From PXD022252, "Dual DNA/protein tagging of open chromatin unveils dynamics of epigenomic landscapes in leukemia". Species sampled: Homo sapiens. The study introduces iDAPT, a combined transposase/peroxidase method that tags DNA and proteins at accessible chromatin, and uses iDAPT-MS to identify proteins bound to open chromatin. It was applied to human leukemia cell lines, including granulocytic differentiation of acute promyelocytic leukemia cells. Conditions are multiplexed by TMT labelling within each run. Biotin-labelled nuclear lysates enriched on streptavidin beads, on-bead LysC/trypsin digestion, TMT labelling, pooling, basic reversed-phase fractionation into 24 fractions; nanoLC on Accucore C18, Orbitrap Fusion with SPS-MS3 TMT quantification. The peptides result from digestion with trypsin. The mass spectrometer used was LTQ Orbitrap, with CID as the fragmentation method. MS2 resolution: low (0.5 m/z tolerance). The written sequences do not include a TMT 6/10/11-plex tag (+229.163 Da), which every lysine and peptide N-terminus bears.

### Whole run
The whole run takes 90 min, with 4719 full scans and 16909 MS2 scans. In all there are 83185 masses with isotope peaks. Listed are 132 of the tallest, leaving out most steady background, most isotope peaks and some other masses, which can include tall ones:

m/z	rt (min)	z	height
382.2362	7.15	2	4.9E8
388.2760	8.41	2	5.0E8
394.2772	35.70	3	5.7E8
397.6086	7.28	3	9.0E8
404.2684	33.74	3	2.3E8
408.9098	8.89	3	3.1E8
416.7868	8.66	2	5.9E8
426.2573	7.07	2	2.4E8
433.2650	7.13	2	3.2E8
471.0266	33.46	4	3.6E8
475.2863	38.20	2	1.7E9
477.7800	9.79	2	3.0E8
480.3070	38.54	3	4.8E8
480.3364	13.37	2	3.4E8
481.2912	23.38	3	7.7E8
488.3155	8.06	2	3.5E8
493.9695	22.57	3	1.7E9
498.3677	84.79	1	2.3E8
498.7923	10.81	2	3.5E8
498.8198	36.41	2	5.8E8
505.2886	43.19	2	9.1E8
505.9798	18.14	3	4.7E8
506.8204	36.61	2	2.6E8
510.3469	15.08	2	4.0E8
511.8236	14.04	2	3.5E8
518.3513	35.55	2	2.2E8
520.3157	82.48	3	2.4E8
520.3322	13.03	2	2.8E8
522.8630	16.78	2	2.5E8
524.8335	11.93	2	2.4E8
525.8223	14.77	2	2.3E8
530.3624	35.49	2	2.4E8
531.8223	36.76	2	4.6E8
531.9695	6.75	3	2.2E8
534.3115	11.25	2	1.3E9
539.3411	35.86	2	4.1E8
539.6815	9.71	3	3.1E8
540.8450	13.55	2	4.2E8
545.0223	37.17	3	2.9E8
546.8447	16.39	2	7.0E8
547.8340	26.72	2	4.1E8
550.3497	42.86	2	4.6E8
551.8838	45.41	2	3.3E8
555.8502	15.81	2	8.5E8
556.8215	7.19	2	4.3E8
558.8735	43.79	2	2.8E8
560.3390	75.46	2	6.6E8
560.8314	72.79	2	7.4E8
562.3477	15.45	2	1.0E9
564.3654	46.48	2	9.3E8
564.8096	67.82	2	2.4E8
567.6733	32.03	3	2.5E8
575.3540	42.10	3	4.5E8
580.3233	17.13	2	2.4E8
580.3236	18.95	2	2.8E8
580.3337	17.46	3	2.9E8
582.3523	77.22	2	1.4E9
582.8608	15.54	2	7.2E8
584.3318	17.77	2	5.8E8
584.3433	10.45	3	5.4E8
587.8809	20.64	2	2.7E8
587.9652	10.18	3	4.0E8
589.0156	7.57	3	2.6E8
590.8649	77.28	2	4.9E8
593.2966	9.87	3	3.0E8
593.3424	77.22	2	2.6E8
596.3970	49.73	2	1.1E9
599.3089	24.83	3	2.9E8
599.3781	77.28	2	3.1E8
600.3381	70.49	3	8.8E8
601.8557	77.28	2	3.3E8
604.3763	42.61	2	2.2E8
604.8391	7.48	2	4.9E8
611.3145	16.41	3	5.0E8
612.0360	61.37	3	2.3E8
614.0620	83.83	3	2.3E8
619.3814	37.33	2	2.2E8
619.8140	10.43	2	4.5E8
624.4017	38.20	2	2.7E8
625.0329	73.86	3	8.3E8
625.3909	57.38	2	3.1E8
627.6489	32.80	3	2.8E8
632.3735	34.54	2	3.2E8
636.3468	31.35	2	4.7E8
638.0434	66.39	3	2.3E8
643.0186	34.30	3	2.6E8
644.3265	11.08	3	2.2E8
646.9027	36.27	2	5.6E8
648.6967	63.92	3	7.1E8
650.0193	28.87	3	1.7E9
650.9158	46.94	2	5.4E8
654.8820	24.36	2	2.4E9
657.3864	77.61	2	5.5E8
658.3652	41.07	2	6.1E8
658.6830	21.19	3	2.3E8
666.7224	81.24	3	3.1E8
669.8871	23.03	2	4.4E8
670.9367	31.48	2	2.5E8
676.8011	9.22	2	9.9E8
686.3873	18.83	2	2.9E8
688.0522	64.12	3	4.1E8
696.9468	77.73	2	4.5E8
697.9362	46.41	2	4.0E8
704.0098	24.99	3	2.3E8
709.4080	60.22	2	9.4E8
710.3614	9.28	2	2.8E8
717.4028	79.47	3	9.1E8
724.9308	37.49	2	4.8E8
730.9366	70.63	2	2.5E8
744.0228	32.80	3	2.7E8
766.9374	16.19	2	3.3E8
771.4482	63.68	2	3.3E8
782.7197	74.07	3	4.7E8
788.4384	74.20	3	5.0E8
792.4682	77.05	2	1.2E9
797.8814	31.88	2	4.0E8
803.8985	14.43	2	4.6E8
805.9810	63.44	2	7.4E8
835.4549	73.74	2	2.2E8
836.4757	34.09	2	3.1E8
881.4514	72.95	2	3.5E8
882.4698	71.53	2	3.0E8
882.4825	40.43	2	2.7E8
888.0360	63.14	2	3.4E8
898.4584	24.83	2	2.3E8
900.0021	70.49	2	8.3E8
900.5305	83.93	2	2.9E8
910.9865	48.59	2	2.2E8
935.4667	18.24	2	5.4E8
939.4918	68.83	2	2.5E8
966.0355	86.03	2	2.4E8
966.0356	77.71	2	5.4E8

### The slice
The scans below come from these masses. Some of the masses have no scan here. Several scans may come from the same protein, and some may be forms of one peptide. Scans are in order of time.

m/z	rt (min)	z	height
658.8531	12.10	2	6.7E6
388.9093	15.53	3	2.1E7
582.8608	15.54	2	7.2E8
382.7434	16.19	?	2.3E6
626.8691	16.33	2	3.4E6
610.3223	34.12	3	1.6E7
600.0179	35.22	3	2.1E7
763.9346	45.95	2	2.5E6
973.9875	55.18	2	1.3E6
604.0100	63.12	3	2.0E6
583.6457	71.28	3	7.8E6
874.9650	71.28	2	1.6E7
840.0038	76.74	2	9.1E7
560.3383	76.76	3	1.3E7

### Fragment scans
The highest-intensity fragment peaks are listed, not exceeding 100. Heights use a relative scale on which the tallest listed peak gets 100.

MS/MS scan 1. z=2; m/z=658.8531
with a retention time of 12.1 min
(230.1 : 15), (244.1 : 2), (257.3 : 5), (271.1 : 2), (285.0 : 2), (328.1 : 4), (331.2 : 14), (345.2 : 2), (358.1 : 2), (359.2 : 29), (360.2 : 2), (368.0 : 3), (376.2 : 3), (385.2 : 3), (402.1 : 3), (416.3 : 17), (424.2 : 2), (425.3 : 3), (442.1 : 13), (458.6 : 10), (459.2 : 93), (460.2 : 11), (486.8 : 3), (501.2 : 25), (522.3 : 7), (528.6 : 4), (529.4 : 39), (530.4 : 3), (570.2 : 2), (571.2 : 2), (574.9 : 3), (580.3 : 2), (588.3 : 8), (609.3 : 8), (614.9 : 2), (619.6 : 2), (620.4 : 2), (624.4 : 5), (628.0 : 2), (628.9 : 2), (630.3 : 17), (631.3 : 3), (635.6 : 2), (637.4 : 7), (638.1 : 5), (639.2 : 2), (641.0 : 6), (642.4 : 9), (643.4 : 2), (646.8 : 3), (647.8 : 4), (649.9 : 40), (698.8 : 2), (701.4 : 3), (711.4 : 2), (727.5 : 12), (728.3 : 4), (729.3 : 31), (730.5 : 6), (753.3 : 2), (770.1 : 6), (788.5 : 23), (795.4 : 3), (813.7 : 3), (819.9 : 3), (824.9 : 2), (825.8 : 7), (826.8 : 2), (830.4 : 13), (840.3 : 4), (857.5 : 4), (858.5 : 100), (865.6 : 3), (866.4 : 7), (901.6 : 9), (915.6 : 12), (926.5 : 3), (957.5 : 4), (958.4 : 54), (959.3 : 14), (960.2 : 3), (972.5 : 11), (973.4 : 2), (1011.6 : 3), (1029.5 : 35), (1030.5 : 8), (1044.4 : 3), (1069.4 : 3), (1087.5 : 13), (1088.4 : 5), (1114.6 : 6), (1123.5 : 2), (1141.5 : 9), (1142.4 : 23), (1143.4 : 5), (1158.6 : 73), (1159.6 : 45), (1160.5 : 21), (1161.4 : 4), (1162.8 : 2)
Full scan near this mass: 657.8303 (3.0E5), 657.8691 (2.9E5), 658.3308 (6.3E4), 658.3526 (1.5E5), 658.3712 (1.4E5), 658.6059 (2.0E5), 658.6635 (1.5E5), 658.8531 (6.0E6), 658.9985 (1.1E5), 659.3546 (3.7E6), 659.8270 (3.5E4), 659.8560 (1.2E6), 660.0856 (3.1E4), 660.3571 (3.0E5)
First choice: EGLEAEGGGLR
Posterior probability: 99%
From: RNA exonuclease 1 homolog (REXO1, Q8N1G1)
Interpreted peaks: y5(2+) (230.1), y2-NH3 (271.1), a1 (331.2), y3 (345.2), b1 (359.2), b1 iso1 (360.2), y4-NH3 (385.2), y4 (402.1), b2 (416.3), y5-NH3 or y9-H2O(2+) (442.1), y5 (459.2), y5 iso1 (460.2), a3 (501.2), b3 (529.4), b3 iso1 (530.4), y6 (588.3), a4 (630.3), y7-NH3 (642.4), y7-NH3 iso1 (643.4), parent-H2O(2+) (649.9), b5 (729.3), b5 iso1 (730.5), y8 (788.5), a6 (830.4), b6 (858.5), y9 (901.6), b7 (915.6), y10 (958.4), y10 iso1 (959.3), b8 (972.5), b8 iso1 (973.4), b9-H2O (1011.6), b9 (1029.5), b9 iso1 (1030.5), b10 (1142.4), b10 iso1 (1143.4)

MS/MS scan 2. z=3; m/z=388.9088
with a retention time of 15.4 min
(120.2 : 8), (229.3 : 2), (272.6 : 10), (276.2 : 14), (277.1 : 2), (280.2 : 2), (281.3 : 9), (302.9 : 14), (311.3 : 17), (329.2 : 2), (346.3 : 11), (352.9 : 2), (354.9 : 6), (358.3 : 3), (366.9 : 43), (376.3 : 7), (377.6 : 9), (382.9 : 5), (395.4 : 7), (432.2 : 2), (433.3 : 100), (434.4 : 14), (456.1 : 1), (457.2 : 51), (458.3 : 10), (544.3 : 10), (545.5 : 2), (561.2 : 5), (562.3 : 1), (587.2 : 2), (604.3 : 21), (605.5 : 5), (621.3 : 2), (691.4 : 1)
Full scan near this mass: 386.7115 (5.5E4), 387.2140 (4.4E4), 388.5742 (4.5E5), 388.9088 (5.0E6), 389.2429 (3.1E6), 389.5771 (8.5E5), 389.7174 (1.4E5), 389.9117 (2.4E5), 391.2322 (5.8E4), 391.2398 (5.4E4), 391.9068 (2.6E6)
First choice: GGLFQGK
Posterior probability: 98%
From: Targeting protein for Xklp2 (TPX2, Q9ULW0)
Interpreted peaks: imm(F) (120.2), b3(2+) (229.3), y3(2+) (281.3), b4(2+) (302.9), y4(2+) (354.9), b5(2+) (366.9), y1 (376.3), parent-H2O(3+) (382.9), b6(2+) (395.4), y2 (433.3), y2 iso1 (434.4), b3 (457.2), b3 iso1 (458.3), y3-NH3 (544.3), y3 (561.2), y3 iso1 (562.3), b4 (604.3), b4 iso1 (605.5)

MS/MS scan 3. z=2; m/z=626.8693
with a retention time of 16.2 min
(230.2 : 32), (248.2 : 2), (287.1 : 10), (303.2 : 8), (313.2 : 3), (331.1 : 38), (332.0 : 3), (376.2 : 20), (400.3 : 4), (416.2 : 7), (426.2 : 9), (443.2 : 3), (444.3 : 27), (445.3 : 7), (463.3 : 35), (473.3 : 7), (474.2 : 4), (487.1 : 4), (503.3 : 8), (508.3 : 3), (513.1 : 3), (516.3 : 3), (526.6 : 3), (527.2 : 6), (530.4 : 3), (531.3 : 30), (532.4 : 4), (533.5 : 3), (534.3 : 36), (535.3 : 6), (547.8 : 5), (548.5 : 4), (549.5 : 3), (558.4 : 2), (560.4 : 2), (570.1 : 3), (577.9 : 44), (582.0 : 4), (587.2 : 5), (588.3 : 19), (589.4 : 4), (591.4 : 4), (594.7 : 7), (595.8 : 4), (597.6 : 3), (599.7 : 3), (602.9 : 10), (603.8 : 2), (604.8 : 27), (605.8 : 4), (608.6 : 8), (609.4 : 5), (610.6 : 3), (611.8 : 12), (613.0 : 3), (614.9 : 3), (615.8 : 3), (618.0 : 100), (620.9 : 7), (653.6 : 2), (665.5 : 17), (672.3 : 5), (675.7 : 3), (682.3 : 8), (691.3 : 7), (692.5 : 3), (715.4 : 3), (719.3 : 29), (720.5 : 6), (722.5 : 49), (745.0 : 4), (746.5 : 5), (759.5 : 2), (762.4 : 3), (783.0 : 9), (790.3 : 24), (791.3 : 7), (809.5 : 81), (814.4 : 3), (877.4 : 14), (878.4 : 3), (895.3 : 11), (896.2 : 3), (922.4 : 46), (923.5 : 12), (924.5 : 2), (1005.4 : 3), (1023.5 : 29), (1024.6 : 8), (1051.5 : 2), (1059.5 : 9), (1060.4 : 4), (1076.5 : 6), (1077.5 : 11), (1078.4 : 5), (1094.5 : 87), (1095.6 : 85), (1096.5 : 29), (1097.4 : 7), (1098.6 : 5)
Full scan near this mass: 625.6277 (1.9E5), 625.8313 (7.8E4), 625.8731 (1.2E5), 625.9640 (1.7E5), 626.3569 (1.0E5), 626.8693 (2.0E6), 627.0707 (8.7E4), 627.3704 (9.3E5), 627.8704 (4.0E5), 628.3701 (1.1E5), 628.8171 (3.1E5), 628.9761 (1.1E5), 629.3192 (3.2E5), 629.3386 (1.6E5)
First choice: TLSGMASK
Posterior probability: 99%
From: RNA exonuclease 1 homolog (REXO1, Q8N1G1)
Interpreted peaks: a1 (303.2), b1 (331.1), y1 (376.2), a2 (416.2), b2-H2O (426.2), b2 (444.3), y2 (463.3), a3 (503.3), y3-H2O (516.3), b3 (531.3), b3 iso1 (532.4), y3 (534.3), y3 iso1 (535.3), b4 (588.3), b4 iso1 (589.4), parent-H2O(2+) (618.0), y4 (665.5), b5 (719.3), b5 iso1 (720.5), y5 (722.5), a6 (762.4), b6 (790.3), y6 (809.5), b7 (877.4), b7 iso1 (878.4), y7 (922.4), y7 iso1 (923.5)

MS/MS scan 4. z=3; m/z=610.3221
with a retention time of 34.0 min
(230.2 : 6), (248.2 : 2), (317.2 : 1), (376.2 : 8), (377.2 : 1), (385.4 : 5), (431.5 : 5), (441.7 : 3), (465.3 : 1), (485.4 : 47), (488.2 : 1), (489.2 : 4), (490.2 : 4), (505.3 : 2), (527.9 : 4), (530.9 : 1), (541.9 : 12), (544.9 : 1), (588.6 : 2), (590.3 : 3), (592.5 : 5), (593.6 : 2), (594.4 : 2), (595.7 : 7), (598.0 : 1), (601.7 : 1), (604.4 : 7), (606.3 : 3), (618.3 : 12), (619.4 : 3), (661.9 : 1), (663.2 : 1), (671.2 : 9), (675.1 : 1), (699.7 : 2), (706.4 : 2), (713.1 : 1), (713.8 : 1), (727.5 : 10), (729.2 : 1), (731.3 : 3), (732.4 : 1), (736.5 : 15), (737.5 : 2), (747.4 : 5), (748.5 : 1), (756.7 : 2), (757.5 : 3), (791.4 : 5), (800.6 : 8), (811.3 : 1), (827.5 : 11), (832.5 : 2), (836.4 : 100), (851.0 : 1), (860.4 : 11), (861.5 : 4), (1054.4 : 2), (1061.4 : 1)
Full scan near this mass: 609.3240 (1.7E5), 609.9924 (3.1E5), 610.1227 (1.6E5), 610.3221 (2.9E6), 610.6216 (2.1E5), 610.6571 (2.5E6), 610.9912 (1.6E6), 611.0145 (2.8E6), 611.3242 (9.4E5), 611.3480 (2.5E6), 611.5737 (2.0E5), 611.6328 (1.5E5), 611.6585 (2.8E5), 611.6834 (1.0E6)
First choice: STAELEAEELEK and a sodium ion in place of a proton (+21.982 Da), position not fixed by the fragments
Posterior probability: 90%
From: Targeting protein for Xklp2 (TPX2, Q9ULW0)
Interpreted peaks: y1 (376.2), y1 iso1 (377.2), y6(2+) (485.4), b3 (489.2), y2 (505.3), b8(2+) (541.9), a4 (590.3), b4 or y3 (618.3), y9(2+) (671.2), y10(2+) (706.4), b11(2+) (727.5), b5 (731.3), b5 iso1 (732.4), y4 (747.4), y4 iso1 (748.5), b6 (860.4), b6 iso1 (861.5)

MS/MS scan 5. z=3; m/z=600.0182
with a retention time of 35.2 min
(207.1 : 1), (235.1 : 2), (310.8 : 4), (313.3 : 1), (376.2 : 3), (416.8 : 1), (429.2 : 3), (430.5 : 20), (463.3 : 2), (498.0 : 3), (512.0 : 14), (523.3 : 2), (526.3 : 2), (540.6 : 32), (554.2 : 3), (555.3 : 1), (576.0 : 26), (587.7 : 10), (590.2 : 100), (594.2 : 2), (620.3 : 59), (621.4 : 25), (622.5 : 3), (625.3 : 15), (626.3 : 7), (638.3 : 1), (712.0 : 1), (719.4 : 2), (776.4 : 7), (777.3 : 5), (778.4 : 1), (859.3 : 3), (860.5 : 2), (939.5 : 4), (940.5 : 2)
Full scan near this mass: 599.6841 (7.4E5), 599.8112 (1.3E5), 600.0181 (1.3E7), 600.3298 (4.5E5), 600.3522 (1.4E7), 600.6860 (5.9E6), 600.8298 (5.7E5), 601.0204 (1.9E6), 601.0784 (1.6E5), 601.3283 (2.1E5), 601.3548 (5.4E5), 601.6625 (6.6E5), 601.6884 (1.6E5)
First choice: AQPVPHYGVPFK
Posterior probability: 99%
From: Targeting protein for Xklp2 (TPX2, Q9ULW0)
Interpreted peaks: y3(2+) (310.8), y1 (376.2), b2 (429.2), b6(2+) (430.5), b7(2+) (512.0), y2 (523.3), b3 (526.3), b8(2+) (540.6), y8(2+) (587.7), b9(2+) (590.2), parent-H2O(3+) (594.2), y3 (620.3), y3 iso1 (621.4), b4 (625.3), b4 iso1 (626.3), y4 (719.4), y5 (776.4), y5 iso1 (777.3), b6 (859.3), b6 iso1 (860.5), y6 (939.5), y6 iso1 (940.5)

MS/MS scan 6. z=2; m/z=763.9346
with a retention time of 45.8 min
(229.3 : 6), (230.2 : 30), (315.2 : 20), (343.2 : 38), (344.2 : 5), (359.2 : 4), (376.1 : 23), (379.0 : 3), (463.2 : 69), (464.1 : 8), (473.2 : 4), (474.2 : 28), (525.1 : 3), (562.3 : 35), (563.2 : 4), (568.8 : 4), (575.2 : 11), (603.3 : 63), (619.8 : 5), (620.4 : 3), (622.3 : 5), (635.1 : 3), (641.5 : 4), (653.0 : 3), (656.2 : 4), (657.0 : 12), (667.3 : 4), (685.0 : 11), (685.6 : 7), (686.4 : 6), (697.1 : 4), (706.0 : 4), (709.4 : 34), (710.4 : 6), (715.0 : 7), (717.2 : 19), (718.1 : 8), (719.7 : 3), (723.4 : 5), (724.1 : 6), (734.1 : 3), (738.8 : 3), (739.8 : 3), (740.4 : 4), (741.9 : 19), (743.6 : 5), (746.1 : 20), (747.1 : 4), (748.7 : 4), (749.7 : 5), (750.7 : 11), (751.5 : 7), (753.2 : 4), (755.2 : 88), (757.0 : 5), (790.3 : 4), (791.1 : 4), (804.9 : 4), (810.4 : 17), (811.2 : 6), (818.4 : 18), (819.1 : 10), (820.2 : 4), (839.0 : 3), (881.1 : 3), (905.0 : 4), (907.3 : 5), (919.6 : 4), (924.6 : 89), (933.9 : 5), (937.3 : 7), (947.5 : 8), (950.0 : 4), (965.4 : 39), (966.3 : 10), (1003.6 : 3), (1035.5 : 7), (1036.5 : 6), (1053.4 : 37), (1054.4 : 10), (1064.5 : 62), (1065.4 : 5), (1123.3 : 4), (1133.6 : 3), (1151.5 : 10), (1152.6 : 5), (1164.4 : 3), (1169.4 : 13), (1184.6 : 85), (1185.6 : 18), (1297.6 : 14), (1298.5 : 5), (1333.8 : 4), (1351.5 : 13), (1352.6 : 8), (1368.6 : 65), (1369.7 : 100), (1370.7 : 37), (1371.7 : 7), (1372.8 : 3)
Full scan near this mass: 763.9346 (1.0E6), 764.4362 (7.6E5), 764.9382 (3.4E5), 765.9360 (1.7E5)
First choice: LMENTFVSK
Posterior probability: 99%
From: DNA replication ATP-dependent helicase/nuclease DNA2 (DNA2, P51530)
Interpreted peaks: a1 (315.2), b1 (343.2), y1-NH3 (359.2), y1 (376.1), y2 (463.2), y2 iso1 (464.1), b2 (474.2), y3 (562.3), y3 iso1 (563.2), a3 (575.2), b3 (603.3), y4 (709.4), y4 iso1 (710.4), parent-H2O(2+) (755.2), y5 (810.4), b5 (818.4), y6 (924.6), b6-H2O (947.5), b6 (965.4), b6 iso1 (966.3), y7-H2O (1035.5), y7 (1053.4), y7 iso1 (1054.4), b7 (1064.5), b7 iso1 (1065.4), b8-H2O (1133.6), b8 (1151.5), b8 iso1 (1152.6), y8 (1184.6), y8 iso1 (1185.6)

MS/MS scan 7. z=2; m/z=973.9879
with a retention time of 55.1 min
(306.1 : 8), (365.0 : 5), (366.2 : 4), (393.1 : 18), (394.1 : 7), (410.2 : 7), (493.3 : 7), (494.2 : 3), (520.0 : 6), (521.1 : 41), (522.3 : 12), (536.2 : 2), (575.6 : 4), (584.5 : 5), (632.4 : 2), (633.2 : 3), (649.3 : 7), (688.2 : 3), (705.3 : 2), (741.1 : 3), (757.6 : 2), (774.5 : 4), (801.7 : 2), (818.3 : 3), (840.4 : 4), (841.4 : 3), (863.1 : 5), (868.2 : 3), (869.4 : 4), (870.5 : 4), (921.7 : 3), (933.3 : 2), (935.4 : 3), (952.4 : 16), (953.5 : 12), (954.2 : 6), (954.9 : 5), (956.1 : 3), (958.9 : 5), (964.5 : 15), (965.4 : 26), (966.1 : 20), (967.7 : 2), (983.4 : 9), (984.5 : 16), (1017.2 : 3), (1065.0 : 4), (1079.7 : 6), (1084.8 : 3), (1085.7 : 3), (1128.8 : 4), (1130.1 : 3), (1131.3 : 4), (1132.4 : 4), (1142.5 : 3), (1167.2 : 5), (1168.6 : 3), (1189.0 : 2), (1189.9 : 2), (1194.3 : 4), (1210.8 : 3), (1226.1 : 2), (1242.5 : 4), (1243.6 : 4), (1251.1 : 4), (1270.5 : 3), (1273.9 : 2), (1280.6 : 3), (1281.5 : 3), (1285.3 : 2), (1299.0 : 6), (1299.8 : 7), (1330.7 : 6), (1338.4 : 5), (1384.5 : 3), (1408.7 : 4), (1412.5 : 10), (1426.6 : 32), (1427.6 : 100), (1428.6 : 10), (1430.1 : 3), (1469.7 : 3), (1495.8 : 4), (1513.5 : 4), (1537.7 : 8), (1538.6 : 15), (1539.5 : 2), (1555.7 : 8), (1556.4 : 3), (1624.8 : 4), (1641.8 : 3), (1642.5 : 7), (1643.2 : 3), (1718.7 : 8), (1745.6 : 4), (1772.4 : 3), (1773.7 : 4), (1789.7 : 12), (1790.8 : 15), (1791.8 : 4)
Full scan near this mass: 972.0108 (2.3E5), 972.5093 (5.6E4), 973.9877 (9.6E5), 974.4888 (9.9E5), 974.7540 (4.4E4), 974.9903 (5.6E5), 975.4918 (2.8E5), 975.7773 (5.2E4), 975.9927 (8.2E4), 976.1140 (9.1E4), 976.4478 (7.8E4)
First choice: YQPSYDTTILTEMR
Posterior probability: 99%
From: Upstream-binding protein 1 (UBP1, Q9NZI7)
Interpreted peaks: y2 (306.1), b1 (393.1), a2 (493.3), b2 (521.1), b2 iso1 (522.3), y4 (536.2), y5 (649.3), b4-NH3 (688.2), b4 (705.3), a5 (840.4), y8 (964.5), b6-H2O (965.4), b6 (983.4), y10 (1242.5), b9-H2O (1280.6), y12 (1426.6), y13-NH3 (1537.7), b12-NH3 (1624.8), b12 (1641.8)

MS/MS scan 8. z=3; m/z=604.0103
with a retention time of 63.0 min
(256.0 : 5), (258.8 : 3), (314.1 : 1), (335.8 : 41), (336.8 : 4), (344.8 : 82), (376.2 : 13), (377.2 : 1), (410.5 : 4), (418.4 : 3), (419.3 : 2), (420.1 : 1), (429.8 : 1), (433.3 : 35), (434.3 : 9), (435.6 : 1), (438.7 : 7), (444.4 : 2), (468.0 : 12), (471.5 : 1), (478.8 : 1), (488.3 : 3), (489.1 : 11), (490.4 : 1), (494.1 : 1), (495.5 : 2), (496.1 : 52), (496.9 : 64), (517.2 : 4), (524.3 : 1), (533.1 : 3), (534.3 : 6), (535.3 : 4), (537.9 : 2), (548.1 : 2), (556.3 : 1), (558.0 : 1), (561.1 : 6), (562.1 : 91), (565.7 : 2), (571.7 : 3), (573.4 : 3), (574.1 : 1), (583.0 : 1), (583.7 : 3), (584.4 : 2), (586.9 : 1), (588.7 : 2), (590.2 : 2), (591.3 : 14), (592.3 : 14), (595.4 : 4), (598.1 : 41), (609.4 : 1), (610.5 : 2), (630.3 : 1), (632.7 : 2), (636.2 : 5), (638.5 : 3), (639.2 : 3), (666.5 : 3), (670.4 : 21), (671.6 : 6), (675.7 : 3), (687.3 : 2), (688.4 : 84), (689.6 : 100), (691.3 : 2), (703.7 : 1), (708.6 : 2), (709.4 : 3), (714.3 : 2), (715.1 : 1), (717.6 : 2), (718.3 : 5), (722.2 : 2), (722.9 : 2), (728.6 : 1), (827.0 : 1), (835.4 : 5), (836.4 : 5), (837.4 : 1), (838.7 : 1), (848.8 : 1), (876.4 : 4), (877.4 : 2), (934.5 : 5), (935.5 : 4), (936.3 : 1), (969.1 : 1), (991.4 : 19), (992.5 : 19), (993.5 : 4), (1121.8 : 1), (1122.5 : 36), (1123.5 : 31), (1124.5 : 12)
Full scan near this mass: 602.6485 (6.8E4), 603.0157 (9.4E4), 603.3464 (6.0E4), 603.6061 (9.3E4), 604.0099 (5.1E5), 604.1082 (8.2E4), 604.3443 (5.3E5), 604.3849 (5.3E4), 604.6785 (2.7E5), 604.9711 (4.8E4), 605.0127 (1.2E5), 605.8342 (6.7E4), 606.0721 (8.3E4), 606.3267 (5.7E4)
First choice: DYTLIVGMPGTGK
Posterior probability: 99%
From: DNA replication ATP-dependent helicase/nuclease DNA2 (DNA2, P51530)
Interpreted peaks: y5(2+) (344.8), y1 (376.2), y1 iso1 (377.2), y2 (433.3), y2 iso1 (434.3), y7(2+) (438.7), b6(2+) (468.0), y8(2+) (488.3), b7(2+) (496.1), y3 (534.3), b8(2+) (562.1), y4-H2O (573.4), y4 (591.3), parent-H2O(3+) (598.1), y5-H2O (670.4), y5-H2O iso1 (671.6), y5 (688.4), b11(2+) (689.6), b4 (722.2), b5 (835.4), y7 (876.4), y7 iso1 (877.4), b6 (934.5), b6 iso1 (935.5), b7 (991.4), b8 (1122.5), b8 iso1 (1123.5)

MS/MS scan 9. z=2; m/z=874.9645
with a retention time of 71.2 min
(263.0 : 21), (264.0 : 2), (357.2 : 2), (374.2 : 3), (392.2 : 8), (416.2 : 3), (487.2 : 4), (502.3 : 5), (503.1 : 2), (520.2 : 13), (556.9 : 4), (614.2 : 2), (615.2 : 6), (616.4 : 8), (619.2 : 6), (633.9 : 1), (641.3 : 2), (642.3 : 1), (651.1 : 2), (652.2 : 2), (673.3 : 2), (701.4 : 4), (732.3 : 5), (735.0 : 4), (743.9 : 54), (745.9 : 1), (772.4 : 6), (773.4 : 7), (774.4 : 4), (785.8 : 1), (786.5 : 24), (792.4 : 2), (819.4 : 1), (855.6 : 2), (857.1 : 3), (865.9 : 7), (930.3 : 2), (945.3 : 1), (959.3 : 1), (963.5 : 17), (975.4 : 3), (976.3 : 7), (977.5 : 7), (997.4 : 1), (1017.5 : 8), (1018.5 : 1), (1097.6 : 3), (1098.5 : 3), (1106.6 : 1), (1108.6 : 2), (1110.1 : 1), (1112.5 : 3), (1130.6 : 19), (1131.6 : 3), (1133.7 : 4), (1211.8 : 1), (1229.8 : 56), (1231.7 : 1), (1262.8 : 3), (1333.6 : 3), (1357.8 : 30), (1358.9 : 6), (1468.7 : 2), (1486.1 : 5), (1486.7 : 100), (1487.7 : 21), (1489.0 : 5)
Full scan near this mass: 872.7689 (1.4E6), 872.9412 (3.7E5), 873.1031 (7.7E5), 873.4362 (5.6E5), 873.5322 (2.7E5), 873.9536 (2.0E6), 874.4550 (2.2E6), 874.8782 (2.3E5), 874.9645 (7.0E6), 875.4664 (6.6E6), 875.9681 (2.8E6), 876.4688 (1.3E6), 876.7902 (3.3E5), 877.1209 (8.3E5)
First choice: SVAEGLSGSLVQEPF
Posterior probability: 99%
From: Targeting protein for Xklp2 (TPX2, Q9ULW0)
Interpreted peaks: y2 (263.0), y3-H2O (374.2), y3 (392.2), b2 (416.2), b3 (487.2), y4-H2O (502.3), y4 (520.2), b4 (616.4), y5 (619.2), y6 (732.3), b6 (786.5), parent-H2O(2+) (865.9), b8 (930.3), y9 (963.5), b9 (1017.5), b9 iso1 (1018.5), b10-H2O (1112.5), b10 (1130.6), b10 iso1 (1131.6), y11 (1133.7), b11 (1229.8), y13 (1333.6), b12 (1357.8), b12 iso1 (1358.9), b13-H2O (1468.7), b13 (1486.7), b13 iso1 (1487.7)

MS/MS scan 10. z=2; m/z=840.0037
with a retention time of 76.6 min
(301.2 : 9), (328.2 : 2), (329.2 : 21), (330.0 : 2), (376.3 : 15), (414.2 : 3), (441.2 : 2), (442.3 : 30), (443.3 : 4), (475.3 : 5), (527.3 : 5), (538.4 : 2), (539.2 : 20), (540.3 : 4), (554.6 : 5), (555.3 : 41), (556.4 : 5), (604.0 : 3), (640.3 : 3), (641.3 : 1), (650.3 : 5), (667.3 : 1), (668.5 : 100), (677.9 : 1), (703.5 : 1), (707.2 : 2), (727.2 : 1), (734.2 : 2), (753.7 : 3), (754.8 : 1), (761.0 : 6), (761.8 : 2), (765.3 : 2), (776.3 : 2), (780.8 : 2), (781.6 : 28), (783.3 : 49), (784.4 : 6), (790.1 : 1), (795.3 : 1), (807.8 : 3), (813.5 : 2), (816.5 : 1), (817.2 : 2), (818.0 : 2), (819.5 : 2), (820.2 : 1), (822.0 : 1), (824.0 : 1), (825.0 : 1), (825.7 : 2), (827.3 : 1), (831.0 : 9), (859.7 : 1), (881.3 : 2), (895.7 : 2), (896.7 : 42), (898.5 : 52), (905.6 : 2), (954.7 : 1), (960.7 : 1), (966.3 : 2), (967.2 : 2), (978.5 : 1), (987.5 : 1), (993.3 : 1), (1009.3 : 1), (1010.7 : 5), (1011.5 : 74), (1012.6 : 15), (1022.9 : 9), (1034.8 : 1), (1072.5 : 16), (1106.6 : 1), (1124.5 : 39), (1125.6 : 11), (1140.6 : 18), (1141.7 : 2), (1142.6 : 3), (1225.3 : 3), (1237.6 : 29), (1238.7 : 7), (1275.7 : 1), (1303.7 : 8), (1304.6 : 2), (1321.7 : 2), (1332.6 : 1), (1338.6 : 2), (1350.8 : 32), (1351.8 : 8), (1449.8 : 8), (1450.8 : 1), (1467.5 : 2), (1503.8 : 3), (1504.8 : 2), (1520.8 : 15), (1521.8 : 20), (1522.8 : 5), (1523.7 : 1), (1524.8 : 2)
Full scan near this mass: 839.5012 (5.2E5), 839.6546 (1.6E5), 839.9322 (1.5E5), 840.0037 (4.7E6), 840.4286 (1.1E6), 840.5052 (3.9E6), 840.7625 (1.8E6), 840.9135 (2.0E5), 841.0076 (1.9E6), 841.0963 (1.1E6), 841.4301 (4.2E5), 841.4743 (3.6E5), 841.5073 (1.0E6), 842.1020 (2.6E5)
First choice: VLLLIDDEYK
Posterior probability: 99%
From: ER membrane protein complex subunit 1 (EMC1, Q8N766)
Interpreted peaks: a1 (301.2), b1 (329.2), y1 (376.3), a2 (414.2), b2 (442.3), b2 iso1 (443.3), a3 (527.3), y2 (539.2), y2 iso1 (540.3), b3 (555.3), b3 iso1 (556.4), a4 (640.3), y3-H2O (650.3), b4 (668.5), b5 (781.6), y4 (783.3), y4 iso1 (784.4), parent-H2O(2+) (831.0), b6 (896.7), y5 (898.5), y6 (1011.5), y6 iso1 (1012.6), y7 (1124.5), y7 iso1 (1125.6), b8 (1140.6), b8 iso1 (1141.7), y8 (1237.6), y8 iso1 (1238.7), b9 (1303.7), b9 iso1 (1304.6), y9 (1350.8), y9 iso1 (1351.8)

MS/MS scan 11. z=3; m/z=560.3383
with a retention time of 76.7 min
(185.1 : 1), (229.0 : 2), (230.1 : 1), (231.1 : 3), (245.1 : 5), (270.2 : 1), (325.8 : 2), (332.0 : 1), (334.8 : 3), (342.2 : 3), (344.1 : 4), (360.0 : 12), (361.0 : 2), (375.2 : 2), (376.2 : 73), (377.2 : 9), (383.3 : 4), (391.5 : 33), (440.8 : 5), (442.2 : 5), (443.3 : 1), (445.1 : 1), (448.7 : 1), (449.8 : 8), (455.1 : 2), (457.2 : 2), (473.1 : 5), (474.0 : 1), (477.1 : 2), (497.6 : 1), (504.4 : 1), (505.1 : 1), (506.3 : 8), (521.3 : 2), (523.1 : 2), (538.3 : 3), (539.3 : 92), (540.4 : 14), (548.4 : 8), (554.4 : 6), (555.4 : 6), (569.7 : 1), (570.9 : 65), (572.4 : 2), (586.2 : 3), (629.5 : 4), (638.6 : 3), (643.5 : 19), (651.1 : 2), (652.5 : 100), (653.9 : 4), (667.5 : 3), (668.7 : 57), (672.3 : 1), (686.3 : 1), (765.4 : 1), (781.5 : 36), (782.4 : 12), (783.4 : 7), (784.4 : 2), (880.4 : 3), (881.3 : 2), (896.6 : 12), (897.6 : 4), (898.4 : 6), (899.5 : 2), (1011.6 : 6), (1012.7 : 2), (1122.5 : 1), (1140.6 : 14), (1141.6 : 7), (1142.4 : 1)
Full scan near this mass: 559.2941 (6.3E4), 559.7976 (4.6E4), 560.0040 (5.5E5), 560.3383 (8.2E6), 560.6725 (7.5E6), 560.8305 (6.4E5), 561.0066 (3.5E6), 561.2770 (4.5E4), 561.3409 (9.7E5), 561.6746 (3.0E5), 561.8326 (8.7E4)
The same neutral mass as scan 10, in a different charge state and at about the same time. The peaks in common include that scan's b2, b4, b5, b6, b8, y1, y2 and y5.
First choice: VLLLIDDEYK
Posterior probability: 99%
From: ER membrane protein complex subunit 1 (EMC1, Q8N766)
Interpreted peaks: y1 (376.2), y1 iso1 (377.2), b5(2+) (391.5), b2 (442.2), b2 iso1 (443.3), y5(2+) (449.8), y2 (539.3), y2 iso1 (540.4), b8(2+) (570.9), b9-H2O(2+) (643.5), b9(2+) (652.5), b4 (668.7), b5 (781.5), b5 iso1 (782.4), y5-H2O (880.4), y5-H2O iso1 (881.3), b6 (896.6), b6 iso1 (897.6), y5 (898.4), y5 iso1 (899.5), b8 (1140.6), b8 iso1 (1141.6)

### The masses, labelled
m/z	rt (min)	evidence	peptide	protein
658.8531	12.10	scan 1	EGLEAEGGGLR	REXO1
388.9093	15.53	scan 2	GGLFQGK	TPX2
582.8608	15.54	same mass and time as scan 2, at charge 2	GGLFQGK	TPX2
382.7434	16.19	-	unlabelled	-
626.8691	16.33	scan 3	TLSGMASK	REXO1
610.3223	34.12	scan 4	STAELEAEELEK plus a sodium ion in place of a proton (+21.982 Da), site not determined	TPX2
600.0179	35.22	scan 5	AQPVPHYGVPFK	TPX2
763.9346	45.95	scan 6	LMENTFVSK	DNA2
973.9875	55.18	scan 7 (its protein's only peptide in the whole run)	YQPSYDTTILTEMR	UBP1 (rests on one peptide)
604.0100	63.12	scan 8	DYTLIVGMPGTGK	DNA2
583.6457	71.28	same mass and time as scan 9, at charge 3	SVAEGLSGSLVQEPF	TPX2
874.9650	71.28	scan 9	SVAEGLSGSLVQEPF	TPX2
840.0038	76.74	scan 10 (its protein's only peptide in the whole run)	VLLLIDDEYK	EMC1 (rests on one peptide)
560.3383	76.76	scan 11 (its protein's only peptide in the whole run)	VLLLIDDEYK	EMC1 (rests on one peptide)

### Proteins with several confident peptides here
- Scans 1 and 3: 2 peptides of RNA exonuclease 1 homolog (REXO1, Q8N1G1). These scans cover residues 325-335 and 774-781 of its 1221 residues.
- Scans 2, 4, 5 and 9: 4 peptides of Targeting protein for Xklp2 (TPX2, Q9ULW0). These scans cover residues 52-58, 385-396, 513-524 and 646-660 of its 747 residues.
- Scans 6 and 8: 2 peptides of DNA replication ATP-dependent helicase/nuclease DNA2 (DNA2, P51530). These scans cover residues 581-589 and 642-654 of its 1060 residues.